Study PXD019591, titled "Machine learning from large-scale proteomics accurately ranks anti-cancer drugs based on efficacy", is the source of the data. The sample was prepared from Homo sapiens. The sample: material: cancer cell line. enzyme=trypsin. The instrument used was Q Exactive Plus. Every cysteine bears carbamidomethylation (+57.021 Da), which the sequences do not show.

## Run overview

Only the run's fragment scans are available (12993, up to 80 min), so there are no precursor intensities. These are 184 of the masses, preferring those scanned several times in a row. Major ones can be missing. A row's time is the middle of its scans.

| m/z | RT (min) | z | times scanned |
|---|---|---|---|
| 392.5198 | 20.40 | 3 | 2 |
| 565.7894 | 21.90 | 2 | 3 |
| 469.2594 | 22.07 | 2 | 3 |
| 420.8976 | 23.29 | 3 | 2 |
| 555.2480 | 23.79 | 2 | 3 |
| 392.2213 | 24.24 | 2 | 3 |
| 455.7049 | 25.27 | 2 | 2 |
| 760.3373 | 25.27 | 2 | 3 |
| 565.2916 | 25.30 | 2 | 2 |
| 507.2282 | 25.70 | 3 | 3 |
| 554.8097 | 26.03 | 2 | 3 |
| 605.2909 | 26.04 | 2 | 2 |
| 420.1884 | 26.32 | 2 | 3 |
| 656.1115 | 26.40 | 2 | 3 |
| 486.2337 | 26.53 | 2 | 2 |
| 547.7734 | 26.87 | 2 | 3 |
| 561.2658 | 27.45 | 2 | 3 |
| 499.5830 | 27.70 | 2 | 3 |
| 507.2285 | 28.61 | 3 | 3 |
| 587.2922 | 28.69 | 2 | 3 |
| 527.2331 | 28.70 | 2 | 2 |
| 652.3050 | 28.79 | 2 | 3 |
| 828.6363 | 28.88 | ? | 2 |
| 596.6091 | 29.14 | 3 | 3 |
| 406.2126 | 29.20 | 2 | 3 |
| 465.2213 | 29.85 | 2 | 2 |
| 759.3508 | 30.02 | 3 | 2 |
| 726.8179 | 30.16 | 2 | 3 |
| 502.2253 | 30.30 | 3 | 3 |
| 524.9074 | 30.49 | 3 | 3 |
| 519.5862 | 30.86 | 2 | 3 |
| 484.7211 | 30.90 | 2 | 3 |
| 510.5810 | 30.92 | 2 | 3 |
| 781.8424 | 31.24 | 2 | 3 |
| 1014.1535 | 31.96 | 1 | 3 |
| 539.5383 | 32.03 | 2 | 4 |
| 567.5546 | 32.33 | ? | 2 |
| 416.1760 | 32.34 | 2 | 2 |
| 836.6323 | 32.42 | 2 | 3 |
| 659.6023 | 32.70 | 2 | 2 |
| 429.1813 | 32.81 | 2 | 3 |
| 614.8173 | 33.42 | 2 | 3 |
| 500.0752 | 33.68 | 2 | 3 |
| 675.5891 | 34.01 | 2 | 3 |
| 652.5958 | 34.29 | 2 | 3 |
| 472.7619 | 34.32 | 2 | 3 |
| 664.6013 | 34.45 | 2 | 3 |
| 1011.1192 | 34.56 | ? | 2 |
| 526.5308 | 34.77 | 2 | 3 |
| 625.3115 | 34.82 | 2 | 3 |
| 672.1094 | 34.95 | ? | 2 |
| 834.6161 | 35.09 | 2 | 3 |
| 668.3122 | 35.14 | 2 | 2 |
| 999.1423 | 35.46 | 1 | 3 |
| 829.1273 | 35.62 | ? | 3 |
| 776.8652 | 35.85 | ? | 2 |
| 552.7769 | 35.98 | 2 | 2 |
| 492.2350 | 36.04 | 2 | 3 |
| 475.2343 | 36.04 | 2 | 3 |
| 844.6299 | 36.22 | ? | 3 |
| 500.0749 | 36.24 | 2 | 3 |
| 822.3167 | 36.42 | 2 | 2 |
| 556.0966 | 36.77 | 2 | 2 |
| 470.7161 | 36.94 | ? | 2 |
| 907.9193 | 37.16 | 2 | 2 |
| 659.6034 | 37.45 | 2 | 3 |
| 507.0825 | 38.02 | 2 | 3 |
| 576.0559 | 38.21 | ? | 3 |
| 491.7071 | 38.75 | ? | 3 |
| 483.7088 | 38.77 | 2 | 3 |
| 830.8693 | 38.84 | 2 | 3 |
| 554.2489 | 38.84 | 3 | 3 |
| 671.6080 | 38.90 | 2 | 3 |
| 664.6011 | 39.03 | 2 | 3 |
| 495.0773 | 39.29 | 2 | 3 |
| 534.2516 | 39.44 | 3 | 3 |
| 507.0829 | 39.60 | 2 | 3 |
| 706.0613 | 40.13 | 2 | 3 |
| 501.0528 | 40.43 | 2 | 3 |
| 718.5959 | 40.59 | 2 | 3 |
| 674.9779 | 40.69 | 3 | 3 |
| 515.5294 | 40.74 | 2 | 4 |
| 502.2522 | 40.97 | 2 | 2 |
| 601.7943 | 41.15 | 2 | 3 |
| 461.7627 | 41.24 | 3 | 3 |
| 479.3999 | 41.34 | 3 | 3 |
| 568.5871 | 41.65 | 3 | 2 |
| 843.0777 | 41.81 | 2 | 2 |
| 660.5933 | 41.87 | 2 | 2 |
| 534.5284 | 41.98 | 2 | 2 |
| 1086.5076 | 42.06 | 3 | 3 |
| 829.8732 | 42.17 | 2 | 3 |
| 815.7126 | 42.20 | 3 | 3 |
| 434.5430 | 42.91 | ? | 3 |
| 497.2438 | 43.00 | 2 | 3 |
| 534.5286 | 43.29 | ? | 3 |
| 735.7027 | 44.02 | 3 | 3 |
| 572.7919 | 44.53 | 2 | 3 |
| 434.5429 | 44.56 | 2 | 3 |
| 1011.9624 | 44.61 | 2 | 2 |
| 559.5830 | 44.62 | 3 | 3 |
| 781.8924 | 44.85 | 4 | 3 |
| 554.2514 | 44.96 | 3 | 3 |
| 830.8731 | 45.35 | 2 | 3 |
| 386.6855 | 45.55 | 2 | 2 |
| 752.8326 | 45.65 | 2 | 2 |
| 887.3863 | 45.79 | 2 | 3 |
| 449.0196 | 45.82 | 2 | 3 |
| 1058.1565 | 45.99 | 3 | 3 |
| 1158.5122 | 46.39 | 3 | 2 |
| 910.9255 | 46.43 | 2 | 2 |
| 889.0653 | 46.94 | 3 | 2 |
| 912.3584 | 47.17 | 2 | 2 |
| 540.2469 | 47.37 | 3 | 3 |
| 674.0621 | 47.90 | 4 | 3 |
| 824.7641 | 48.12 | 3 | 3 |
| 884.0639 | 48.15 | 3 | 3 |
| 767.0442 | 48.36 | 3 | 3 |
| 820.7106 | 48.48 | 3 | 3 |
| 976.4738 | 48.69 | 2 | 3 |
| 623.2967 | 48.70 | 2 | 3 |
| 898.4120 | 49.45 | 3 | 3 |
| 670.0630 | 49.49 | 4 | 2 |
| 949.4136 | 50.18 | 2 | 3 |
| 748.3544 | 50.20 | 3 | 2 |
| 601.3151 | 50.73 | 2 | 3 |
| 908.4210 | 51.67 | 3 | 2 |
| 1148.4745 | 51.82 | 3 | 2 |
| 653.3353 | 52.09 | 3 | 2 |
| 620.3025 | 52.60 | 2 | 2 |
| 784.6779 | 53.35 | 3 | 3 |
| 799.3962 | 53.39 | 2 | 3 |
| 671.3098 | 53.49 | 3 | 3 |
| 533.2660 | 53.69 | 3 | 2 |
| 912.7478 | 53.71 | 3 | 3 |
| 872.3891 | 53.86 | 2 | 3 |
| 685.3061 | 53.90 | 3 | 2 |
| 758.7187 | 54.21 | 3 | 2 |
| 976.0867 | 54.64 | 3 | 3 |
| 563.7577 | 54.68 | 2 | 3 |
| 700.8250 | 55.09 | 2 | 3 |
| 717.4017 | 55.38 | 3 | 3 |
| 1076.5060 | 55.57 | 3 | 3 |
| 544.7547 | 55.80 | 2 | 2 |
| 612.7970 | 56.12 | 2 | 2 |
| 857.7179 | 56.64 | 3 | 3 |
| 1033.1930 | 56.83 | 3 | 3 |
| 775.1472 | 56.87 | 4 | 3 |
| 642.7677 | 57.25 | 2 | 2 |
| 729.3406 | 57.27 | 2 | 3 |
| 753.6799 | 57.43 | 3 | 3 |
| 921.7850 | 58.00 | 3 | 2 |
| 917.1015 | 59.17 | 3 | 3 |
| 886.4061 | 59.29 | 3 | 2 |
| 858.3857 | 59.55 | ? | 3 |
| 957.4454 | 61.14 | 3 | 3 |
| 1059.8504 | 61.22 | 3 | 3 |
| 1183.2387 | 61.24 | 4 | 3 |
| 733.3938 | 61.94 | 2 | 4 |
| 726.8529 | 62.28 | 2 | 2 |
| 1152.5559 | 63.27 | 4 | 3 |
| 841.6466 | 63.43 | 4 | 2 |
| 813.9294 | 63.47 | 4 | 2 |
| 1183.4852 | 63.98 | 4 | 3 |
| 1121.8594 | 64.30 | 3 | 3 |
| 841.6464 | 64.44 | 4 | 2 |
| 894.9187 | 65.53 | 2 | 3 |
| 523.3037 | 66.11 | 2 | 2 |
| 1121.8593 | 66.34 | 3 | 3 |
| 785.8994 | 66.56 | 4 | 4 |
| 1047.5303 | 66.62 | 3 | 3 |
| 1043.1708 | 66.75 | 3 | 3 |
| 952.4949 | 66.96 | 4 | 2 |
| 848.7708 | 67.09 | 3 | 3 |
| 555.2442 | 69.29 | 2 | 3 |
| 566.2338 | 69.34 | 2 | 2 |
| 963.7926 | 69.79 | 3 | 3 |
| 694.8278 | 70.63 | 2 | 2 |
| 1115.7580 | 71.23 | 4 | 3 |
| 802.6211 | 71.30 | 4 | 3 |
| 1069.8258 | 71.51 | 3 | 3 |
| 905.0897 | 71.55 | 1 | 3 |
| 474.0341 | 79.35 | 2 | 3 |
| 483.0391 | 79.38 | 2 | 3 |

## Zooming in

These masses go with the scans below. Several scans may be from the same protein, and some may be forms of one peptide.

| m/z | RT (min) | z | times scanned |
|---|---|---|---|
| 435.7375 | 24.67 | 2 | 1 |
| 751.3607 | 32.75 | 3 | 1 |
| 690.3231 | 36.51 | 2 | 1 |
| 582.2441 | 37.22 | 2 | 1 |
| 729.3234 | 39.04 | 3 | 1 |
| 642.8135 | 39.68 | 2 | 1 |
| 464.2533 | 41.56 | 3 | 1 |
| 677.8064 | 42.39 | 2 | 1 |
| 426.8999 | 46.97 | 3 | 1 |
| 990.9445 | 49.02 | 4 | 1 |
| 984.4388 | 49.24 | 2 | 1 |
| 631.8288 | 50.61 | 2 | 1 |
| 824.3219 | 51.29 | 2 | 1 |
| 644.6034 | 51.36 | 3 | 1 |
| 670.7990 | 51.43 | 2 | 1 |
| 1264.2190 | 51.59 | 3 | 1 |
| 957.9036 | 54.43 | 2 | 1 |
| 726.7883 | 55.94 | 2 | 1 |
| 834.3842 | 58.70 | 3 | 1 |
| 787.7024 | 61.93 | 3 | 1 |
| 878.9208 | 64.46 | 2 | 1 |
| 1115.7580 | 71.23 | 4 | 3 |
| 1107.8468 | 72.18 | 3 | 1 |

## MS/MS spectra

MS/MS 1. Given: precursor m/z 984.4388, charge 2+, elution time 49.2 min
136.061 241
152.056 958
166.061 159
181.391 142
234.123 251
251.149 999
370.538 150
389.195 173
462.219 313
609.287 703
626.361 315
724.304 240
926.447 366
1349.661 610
Peak labels: 462.219 -> y4, 609.287 -> y5 +F, 724.304 -> y6 +D, 1349.661 -> y12, 251.149 -> b2 +LH
Shortlist:
1. LHS[Phospho]SNPNLSTLDFGEEK 55%
2. LHSS[Phospho]NPNLSTLDFGEEK 30%
3. another sequence or form 15%
These differ only in where the modification sits.

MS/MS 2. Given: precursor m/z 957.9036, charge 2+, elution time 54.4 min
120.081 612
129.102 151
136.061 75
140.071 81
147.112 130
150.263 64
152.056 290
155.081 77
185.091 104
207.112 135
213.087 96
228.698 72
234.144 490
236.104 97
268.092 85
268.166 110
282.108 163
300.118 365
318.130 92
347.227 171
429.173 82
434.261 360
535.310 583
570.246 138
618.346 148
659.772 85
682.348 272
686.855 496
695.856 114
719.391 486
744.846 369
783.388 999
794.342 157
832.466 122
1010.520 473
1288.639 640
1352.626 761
Peak labels: 147.112 -> y1 +K, 234.144 -> y2 +S, 347.227 -> y3 +L, 434.261 -> y4 +S, 535.310 -> y5 +T, 682.348 -> y6 +M[Oxidation], 783.388 -> y7 +T, 1010.520 -> y9 +NI, 318.130 -> b3 +ETS, 129.102 -> y1-H2O, 618.346 -> y6-CH4SO, 719.391 -> y7-CH4SO, 1352.626 -> y13-H3PO4, 213.087 -> b2-H2O, 300.118 -> b3-H2O, 120.081 -> imm(F)
Shortlist:
1. ETSFGS[Phospho]SENITM[Oxidation]TSLSK 75%
2. ETSFGSS[Phospho]ENITM[Oxidation]TSLSK 25%
These differ only in where the modification sits.

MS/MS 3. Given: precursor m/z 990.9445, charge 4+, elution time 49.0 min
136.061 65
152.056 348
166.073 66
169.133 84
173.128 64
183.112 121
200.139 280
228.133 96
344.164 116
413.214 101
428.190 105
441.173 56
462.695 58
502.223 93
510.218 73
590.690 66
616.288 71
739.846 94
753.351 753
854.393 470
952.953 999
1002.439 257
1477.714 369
Peak labels: 413.214 -> y3 +HEK, 753.351 -> y6 +PQD, 854.393 -> y7 +T, 1477.714 -> y13, 228.133 -> b2 +QV, 952.953 -> y18-H3PO4++, 200.139 -> a2, 344.164 -> PVM[Oxidation] internal, 428.190 -> GQNQ internal
Shortlist:
1. QVPVM[Oxidation]QGTGMQGASIQGGSQPGGFS[Phospho]PGQNQVTPQDHEK 55%
2. another sequence or form 45%

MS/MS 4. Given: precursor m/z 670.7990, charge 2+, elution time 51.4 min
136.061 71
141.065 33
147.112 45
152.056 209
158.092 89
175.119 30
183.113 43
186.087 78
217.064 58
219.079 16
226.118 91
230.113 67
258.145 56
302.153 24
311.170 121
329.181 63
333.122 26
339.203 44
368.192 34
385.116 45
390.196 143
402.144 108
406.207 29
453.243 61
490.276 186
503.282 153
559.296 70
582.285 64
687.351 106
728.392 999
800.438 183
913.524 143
Peak labels: 147.112 -> y1 +K, 390.196 -> y3 +NE, 503.282 -> y4 +L, 728.392 -> y6 +PQ, 186.087 -> b2 +NA, 333.122 -> b3 +M[Oxidation], 258.145 -> y2-H2O, 402.144 -> b4-H3PO4, 158.092 -> a2, 219.079 -> AM[Oxidation] internal, 226.118 -> PQ internal, 339.203 -> LPQ internal, 453.243 -> PQLN internal, 582.285 -> PQLNE internal
Shortlist:
1. NAM[Oxidation]S[Phospho]LPQLNEK 99%

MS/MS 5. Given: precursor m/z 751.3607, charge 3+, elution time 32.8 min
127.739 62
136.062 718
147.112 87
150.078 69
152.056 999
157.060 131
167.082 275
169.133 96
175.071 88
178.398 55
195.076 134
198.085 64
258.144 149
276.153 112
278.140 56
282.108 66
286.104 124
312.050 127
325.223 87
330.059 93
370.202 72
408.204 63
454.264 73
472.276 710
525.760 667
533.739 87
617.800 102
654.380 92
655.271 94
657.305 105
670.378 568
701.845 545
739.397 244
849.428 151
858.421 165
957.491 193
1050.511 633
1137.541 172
Peak labels: 147.112 -> y1 +K, 276.153 -> y2 +E, 472.276 -> y4 +PV, 670.378 -> y6 +PT, 533.739 -> y9++ +TQS[Phospho], 175.071 -> b2 +SS, 858.421 -> b8, 957.491 -> b9 +V, 258.144 -> y2-H2O, 454.264 -> y4-H2O, 739.397 -> y7-H3PO4, 370.202 -> y7-H3PO4++, 157.060 -> b2-H2O, 286.104 -> b3-H2O, 325.223 -> PVK internal, 654.380 -> PVKETV internal
Shortlist:
1. SSEPVKETVQTTQS[Phospho]PTPVEK 85%
2. another sequence or form 15%

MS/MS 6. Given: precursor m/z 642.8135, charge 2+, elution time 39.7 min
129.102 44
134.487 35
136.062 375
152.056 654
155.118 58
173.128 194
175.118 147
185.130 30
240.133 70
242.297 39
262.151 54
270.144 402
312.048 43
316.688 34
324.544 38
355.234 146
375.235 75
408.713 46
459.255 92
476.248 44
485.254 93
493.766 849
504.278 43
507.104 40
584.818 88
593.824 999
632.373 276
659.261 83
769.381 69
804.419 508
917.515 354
Peak labels: 175.118 -> y1 +R, 262.151 -> y2 +S, 375.235 -> y3 +I, 504.278 -> y4 +E, 632.373 -> y5 +K, 316.688 -> y5++, 804.419 -> y7 +GD, 459.255 -> y8++ +L, 493.766 -> y9-H3PO4++, 270.144 -> b3-H3PO4, 173.128 -> a2, 593.824 -> p-H3PO4++
Shortlist:
1. SLS[Phospho]LGDKEISR 95%

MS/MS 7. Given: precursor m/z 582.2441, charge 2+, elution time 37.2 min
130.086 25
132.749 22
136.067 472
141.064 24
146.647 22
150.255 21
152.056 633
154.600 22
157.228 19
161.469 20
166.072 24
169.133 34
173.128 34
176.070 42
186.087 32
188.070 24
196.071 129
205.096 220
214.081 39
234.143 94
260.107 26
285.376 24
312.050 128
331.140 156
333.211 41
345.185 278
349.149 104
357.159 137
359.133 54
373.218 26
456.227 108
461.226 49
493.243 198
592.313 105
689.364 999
Peak labels: 234.143 -> y2 +SK, 333.211 -> y3 +V, 493.243 -> y4 +C, 592.313 -> y5 +V, 689.364 -> y6 +P, 345.185 -> y6++, 130.086 -> y1-NH3, 461.226 -> y8-H3PO4++, 214.081 -> b3-H3PO4, 260.107 -> VC internal, 357.159 -> PVC internal, 456.227 -> PVCV internal
Shortlist:
1. GSS[Phospho]YPVCVSK 95%

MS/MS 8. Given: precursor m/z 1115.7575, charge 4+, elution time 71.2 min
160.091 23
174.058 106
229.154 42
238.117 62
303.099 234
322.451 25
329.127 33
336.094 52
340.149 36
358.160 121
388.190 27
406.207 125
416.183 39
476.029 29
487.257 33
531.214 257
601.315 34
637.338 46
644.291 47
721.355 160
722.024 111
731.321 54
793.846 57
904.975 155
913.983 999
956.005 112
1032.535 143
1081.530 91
Peak labels: 601.315 -> y5, 913.983 -> y17++, 1081.530 -> y20++ +PGT[Phospho], 721.355 -> y20+++, 174.058 -> b1 +[Acetyl]-M, 303.099 -> b2 +E, 416.183 -> b3 +L, 531.214 -> b4 +D, 644.291 -> b5 +L, 731.321 -> b6 +S, 229.154 -> y2-NH3, 904.975 -> y17-H2O++, 1032.535 -> y20-H3PO4++, 388.190 -> a3, 329.127 -> CPA internal, 336.094 -> PGT[Phospho] internal, 340.149 -> ELD-H2O internal, 358.160 -> ELD internal
Shortlist:
1. [Acetyl]-MELDLSPPHLSSS[Phospho]PEDLCPAPGT[Phospho]PPGTPRPPDTPLPEEVK 20%
2. [Acetyl]-MELDLSPPHLSSS[Phospho]PEDLCPAPGTPPGTPRPPDT[Phospho]PLPEEVK 10%
3. [Acetyl]-MELDLSPPHLSSS[Phospho]PEDLCPAPGTPPGT[Phospho]PRPPDTPLPEEVK 5%
4. [Acetyl]-MELDLSPPHLSS[Phospho]SPEDLCPAPGT[Phospho]PPGTPRPPDTPLPEEVK 5%
5. another sequence or form 60%
These differ only in where the modification sits.

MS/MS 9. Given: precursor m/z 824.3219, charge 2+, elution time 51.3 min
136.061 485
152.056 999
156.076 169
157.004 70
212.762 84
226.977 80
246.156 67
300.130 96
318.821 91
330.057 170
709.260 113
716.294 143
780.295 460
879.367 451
Peak labels: 156.076 -> y1 +H, 300.130 -> y3 +SG, 709.260 -> y6 +M[Oxidation]DF, 780.295 -> y7 +A, 879.367 -> y8 +V, 716.294 -> y7-CH4SO
Shortlist:
1. SAS[Phospho]DNTLVAM[Oxidation]DFSGH 40%
2. S[Phospho]ASDNTLVAM[Oxidation]DFSGH 35%
3. SASDNT[Phospho]LVAM[Oxidation]DFSGH 15%
These differ only in where the modification sits.

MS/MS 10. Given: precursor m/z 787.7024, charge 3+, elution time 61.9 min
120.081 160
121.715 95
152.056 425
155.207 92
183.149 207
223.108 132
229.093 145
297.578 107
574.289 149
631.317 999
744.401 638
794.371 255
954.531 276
Peak labels: 574.289 -> y6, 631.317 -> y7 +G, 744.401 -> y8 +L, 954.531 -> y10 +PI, 120.081 -> imm(F)
Shortlist:
1. PFPELCS[Phospho]PPSQSPILGGPSSAR 30%
2. PFPELCSPPSQS[Phospho]PILGGPSSAR 25%
3. PFPELCSPPS[Phospho]QSPILGGPSSAR 5%
4. another sequence or form 40%
These differ only in where the modification sits.

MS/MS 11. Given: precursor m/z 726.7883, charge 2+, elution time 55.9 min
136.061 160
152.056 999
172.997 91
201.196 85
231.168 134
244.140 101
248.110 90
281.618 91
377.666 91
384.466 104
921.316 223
Peak labels: 231.168 -> y2 +VL, 244.140 -> b2 +RS, 921.316 -> b7
Shortlist:
1. RSSFS[Phospho]M[Oxidation]EEGDVL 40%
2. RSS[Phospho]FSM[Oxidation]EEGDVL 40%
3. RS[Phospho]SFSM[Oxidation]EEGDVL 10%
These differ only in where the modification sits.

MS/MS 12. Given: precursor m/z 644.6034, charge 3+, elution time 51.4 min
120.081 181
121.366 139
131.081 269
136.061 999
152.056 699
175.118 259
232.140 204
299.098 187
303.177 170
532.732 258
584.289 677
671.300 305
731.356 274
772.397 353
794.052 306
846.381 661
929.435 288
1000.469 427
Peak labels: 175.118 -> y1 +R, 232.140 -> y2 +G, 303.177 -> y3 +A, 584.289 -> y6 +SGH, 731.356 -> y7 +F, 846.381 -> y8 +D, 532.732 -> y10++ +AM[Oxidation], 671.300 -> b7-H3PO4, 131.081 -> a2, 120.081 -> imm(F)
Shortlist:
1. SAS[Phospho]DNTLVAM[Oxidation]DFSGHAGR 35%
2. S[Phospho]ASDNTLVAM[Oxidation]DFSGHAGR 30%
3. SASDNT[Phospho]LVAM[Oxidation]DFSGHAGR 20%
These differ only in where the modification sits.

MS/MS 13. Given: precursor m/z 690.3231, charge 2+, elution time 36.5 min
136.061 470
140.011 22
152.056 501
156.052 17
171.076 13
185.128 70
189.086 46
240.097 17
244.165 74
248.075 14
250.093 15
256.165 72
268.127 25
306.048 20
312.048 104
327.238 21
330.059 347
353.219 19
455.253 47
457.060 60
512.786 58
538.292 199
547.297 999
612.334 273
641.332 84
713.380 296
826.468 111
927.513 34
Peak labels: 244.165 -> y2 +PK, 612.334 -> y6, 713.380 -> y7 +T, 826.468 -> y8 +L, 927.513 -> y9 +T, 512.786 -> y10++ +P, 189.086 -> b2 +ST, 455.253 -> y9-H2O++, 547.297 -> y11-H3PO4++, 171.076 -> b2-H2O, 641.332 -> p-H3PO4++
Shortlist:
1. STS[Phospho]PTLTPSPSPK 99%

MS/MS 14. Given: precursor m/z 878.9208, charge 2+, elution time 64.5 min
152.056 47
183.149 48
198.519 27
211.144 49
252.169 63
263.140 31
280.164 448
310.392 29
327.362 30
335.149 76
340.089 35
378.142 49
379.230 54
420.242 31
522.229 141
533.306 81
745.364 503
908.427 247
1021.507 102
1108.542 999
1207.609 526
Peak labels: 335.149 -> y2 +CR, 745.364 -> y6, 908.427 -> y7 +Y, 1021.507 -> y8 +L, 1108.542 -> y9 +S, 1207.609 -> y10 +V, 340.089 -> b3 +ATS[Phospho], 183.149 -> PL-CO internal, 211.144 -> PL internal, 378.142 -> S[Phospho]PL internal
Shortlist:
1. ATS[Phospho]PLVSLYPALECR 80%
2. AT[Phospho]SPLVSLYPALECR 20%
These differ only in where the modification sits.

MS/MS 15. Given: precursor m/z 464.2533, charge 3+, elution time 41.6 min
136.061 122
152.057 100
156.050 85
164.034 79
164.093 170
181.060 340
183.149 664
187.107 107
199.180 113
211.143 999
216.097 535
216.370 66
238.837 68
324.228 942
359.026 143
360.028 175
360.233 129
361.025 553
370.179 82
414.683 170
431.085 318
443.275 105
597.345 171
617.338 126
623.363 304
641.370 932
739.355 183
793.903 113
Peak labels: 360.233 -> y3 +GRK, 739.355 -> y6 +PTT[Phospho], 370.179 -> y6++, 216.097 -> b2 +SQ, 443.275 -> y4-H3PO4, 641.370 -> y6-H3PO4, 324.228 -> PLL internal
Shortlist:
1. SQPLLIPTT[Phospho]GRK 80%
2. SQPLLIPT[Phospho]TGRK 10%
These differ only in where the modification sits.

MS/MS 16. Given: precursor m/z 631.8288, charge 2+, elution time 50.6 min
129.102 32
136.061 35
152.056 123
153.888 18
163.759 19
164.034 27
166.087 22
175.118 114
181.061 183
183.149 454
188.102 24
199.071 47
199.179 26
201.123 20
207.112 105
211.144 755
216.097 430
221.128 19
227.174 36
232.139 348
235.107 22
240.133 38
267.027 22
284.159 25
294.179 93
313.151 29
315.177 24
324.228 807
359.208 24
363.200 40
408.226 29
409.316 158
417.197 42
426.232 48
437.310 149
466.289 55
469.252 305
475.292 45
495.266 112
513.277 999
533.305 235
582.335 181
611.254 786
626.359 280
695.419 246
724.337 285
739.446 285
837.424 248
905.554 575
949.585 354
Peak labels: 175.118 -> y1 +R, 232.139 -> y2 +G, 611.254 -> y5 +PTT[Phospho], 724.337 -> y6 +I, 837.424 -> y7 +L, 216.097 -> b2 +SQ, 313.151 -> b3 +P, 426.232 -> b4 +L, 315.177 -> y3-H3PO4, 513.277 -> y5-H3PO4, 626.359 -> y6-H3PO4, 739.446 -> y7-H3PO4, 949.585 -> y9-H3PO4, 475.292 -> y9-H3PO4++, 199.071 -> b2-NH3, 408.226 -> b4-H2O, 188.102 -> a2, 183.149 -> PL-CO internal, 199.179 -> LL-CO internal, 211.144 -> PL internal, 227.174 -> LL internal, 324.228 -> PLL internal, 437.310 -> PLLI internal
Shortlist:
1. SQPLLIPTT[Phospho]GR 80%
2. SQPLLIPT[Phospho]TGR 20%
These differ only in where the modification sits.

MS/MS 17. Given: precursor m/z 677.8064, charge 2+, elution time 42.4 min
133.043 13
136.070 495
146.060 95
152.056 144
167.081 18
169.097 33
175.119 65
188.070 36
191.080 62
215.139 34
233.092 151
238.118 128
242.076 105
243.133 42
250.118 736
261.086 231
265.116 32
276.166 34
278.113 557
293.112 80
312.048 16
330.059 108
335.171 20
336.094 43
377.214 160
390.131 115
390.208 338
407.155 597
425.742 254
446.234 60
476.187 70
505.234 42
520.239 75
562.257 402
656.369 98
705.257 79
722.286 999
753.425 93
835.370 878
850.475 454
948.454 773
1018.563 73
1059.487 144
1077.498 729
Peak labels: 175.119 -> y1 +R, 276.166 -> y2 +T, 390.208 -> y3 +N, 505.234 -> y4 +D, 562.257 -> y5 +G, 722.286 -> y6 +C, 835.370 -> y7 +L, 948.454 -> y8 +L, 1077.498 -> y9 +E, 278.113 -> b2 +NY, 407.155 -> b3 +E, 520.239 -> b4 +L, 705.257 -> y6-NH3, 1059.487 -> y9-H2O, 261.086 -> b2-NH3, 390.131 -> b3-NH3, 250.118 -> a2, 215.139 -> EL-CO internal, 243.133 -> EL internal, 265.116 -> YE-CO internal, 293.112 -> YE internal, 133.043 -> imm(C(cam))
Shortlist:
1. NYELLCGDNTR 99%

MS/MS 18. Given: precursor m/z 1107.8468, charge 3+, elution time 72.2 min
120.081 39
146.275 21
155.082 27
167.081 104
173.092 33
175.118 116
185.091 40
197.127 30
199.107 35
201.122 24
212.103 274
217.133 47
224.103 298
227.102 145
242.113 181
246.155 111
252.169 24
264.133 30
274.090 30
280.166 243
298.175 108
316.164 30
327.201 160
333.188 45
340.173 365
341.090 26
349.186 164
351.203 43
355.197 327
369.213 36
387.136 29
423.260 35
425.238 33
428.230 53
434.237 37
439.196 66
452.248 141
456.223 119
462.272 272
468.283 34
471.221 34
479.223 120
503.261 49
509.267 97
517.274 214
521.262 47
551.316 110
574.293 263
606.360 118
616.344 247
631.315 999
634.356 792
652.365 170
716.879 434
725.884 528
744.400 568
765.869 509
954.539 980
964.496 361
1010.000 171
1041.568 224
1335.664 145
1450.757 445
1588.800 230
Peak labels: 175.118 -> y1 +R, 246.155 -> y2 +A, 333.188 -> y3 +S, 517.274 -> y5 +PS, 574.293 -> y6 +G, 631.315 -> y7 +G, 316.164 -> y7++, 744.400 -> y8 +L, 954.539 -> y10 +PI, 1041.568 -> y11 +S, 1450.757 -> y15, 725.884 -> y15++, 173.092 -> b2 +AT, 716.879 -> y15-H2O++, 1010.000 -> y20-H3PO4++, 155.082 -> b2-H2O, 242.113 -> b3-H3PO4, 355.197 -> b4-H3PO4, 452.248 -> b5-H3PO4, 652.365 -> b7-H3PO4, 167.081 -> PS-H2O internal, 185.091 -> PS internal, 199.107 -> PE-CO internal, 201.122 -> SI internal, 212.103 -> PN internal, 227.102 -> PE internal, 280.166 -> LPS-H2O internal, 298.175 -> LPS internal, 456.223 -> PNPF internal, 471.221 -> PFPE internal, 120.081 -> imm(F)
Shortlist:
1. ATS[Phospho]LPSIPNPFPELCS[Phospho]PPSQSPILGGPSSAR 55%
2. ATSLPS[Phospho]IPNPFPELCS[Phospho]PPSQSPILGGPSSAR 15%
3. ATS[Phospho]LPSIPNPFPELCSPPS[Phospho]QSPILGGPSSAR 15%
These differ only in where the modification sits.

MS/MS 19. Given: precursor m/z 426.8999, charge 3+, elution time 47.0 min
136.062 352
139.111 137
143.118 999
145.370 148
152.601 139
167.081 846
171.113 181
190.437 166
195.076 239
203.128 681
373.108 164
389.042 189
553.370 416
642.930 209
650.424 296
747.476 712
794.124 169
Peak labels: 553.370 -> y5, 650.424 -> y6 +P, 747.476 -> y7 +P, 171.113 -> b2 +AV, 143.118 -> a2
Shortlist:
1. AVPS[Phospho]PPPPPIVK 90%

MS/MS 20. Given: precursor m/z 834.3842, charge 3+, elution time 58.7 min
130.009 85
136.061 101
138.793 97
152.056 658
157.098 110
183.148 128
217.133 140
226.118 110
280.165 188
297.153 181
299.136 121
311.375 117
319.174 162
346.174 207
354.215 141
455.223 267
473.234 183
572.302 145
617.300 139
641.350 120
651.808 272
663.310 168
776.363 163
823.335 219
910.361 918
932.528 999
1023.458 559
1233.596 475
Peak labels: 319.174 -> y3 +GSR, 663.310 -> y6 +SQE, 823.335 -> y7 +C, 910.361 -> y8 +S, 1023.458 -> y9 +L, 1233.596 -> y11 +PL, 617.300 -> y11++, 157.098 -> b2 +GV, 473.234 -> b6, 572.302 -> b7 +V, 651.808 -> y12-H3PO4++, 226.118 -> b3-H2O, 297.153 -> b4-H2O, 455.223 -> b6-H2O
Shortlist:
1. GVSASAVPFTPSS[Phospho]PLLSCSQEGSR 50%
2. GVSASAVPFT[Phospho]PSSPLLSCSQEGSR 35%
3. another sequence or form 15%
These differ only in where the modification sits.

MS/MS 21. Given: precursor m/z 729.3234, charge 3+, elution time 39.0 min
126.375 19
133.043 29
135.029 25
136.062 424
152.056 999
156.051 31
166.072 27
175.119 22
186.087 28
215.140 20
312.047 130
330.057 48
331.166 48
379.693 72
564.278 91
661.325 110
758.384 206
Peak labels: 175.119 -> y1 +R, 564.278 -> y4 +PYE, 661.325 -> y5 +P, 331.166 -> y5++, 758.384 -> y6 +P, 379.693 -> y6++
Shortlist:
1. LSM[Oxidation]SQGAVANANST[Phospho]PPPYER 35%
2. LSM[Oxidation]SQGAVANANS[Phospho]TPPPYER 15%
3. another sequence or form 50%
These differ only in where the modification sits.

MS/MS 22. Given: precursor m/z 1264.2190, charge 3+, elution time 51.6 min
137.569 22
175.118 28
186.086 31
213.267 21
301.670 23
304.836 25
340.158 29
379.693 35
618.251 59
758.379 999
Peak labels: 175.118 -> y1 +R, 758.379 -> y6, 379.693 -> y6++, 186.086 -> b2 +GQ, 340.158 -> b4 +PG, 618.251 -> PGNAYD internal
Shortlist:
1. GQPGNAYDGAGQPSAAYLSM[Oxidation]SQGAVANANST[Phospho]PPPYER 15%
2. GQPGNAYDGAGQPSAAYLSM[Oxidation]SQGAVANANS[Phospho]TPPPYER 10%
3. GQPGNAY[Phospho]DGAGQPSAAYLSM[Oxidation]SQGAVANANSTPPPYER 10%
4. GQPGNAYDGAGQPSAAY[Phospho]LSM[Oxidation]SQGAVANANSTPPPYER 5%
5. another sequence or form 60%
These differ only in where the modification sits.

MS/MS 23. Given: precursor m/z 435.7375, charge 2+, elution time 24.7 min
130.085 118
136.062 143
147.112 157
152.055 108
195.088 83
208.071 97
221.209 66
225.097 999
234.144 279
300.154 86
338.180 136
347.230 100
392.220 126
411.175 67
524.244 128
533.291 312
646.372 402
Peak labels: none made
Shortlist: no peptide assigned

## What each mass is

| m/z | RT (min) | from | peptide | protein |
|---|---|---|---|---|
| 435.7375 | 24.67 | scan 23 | no label | - |
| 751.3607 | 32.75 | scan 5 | SSEPVKETVQTTQS[Phospho]PTPVEK | SCAF8 |
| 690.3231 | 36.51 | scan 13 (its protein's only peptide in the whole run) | STS[Phospho]PTLTPSPSPK | ANKS6 (rests on one peptide) |
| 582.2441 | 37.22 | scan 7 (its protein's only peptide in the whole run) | GSS[Phospho]YPVCVSK | OAS1 (rests on one peptide) |
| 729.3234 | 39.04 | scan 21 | LSM[Oxidation]SQGAVANANST[Phospho]PPPYER (only a guess) | RBM14, if the peptide is right |
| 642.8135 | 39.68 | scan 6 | SLS[Phospho]LGDKEISR | SYNRG |
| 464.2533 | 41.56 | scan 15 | SQPLLIPTT[Phospho]GRK (site uncertain) | GRB7 |
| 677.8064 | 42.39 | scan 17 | NYELLCGDNTR | TF of Bos taurus, a contaminant |
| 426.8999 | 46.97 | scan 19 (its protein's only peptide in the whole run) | AVPS[Phospho]PPPPPIVK | MYO15B (rests on one peptide) |
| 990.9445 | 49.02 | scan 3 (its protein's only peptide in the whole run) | QVPVM[Oxidation]QGTGMQGASIQGGSQPGGFS[Phospho]PGQNQVTPQDHEK (uncertain) | CSTF2, if the peptide is right (rests on one peptide) |
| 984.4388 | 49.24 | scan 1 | LHS[Phospho]SNPNLSTLDFGEEK (site uncertain) | OSBPL3 |
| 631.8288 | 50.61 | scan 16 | SQPLLIPTT[Phospho]GR (site uncertain) | GRB7 |
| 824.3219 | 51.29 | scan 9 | SAS[Phospho]DNTLVAM[Oxidation]DFSGH (site uncertain) | GRB7 |
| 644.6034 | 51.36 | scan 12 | SAS[Phospho]DNTLVAM[Oxidation]DFSGHAGR (site uncertain) | GRB7 |
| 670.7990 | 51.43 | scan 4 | NAM[Oxidation]S[Phospho]LPQLNEK | CDC42EP4 |
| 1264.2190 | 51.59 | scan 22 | GQPGNAYDGAGQPSAAYLSM[Oxidation]SQGAVANANST[Phospho]PPPYER (only a guess) | RBM14, if the peptide is right |
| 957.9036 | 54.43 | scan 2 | ETSFGS[Phospho]SENITM[Oxidation]TSLSK (site uncertain) | SYNRG |
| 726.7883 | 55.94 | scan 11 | RSSFS[Phospho]M[Oxidation]EEGDVL (site uncertain) | TFEB |
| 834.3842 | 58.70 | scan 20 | GVSASAVPFTPSS[Phospho]PLLSCSQEGSR (site uncertain) | GIT1 |
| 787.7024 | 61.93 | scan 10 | PFPELCS[Phospho]PPSQSPILGGPSSAR (only a guess) | GRB7, if the peptide is right |
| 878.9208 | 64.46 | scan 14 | ATS[Phospho]PLVSLYPALECR (site uncertain) | OTUD5 |
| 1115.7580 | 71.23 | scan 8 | [Acetyl]-MELDLSPPHLSSS[Phospho]PEDLCPAPGT[Phospho]PPGTPRPPDTPLPEEVK (only a guess) | GRB7, if the peptide is right |
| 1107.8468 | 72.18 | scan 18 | ATS[Phospho]LPSIPNPFPELCS[Phospho]PPSQSPILGGPSSAR (site uncertain) | GRB7 |

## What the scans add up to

- Scans 2 and 6: 2 peptides of Synergin gamma (SYNRG, Q9UMZ2). These scans cover residues 930-946 and 1073-1083 of its 1314 residues.
- Scans 9, 12, 15, 16 and 18: 5 peptides of Growth factor receptor-bound protein 7 (GRB7, Q14451). These scans cover residues 42-53, 61-91 and 366-383 of its 532 residues. Scans 8 and 10 may belong here too.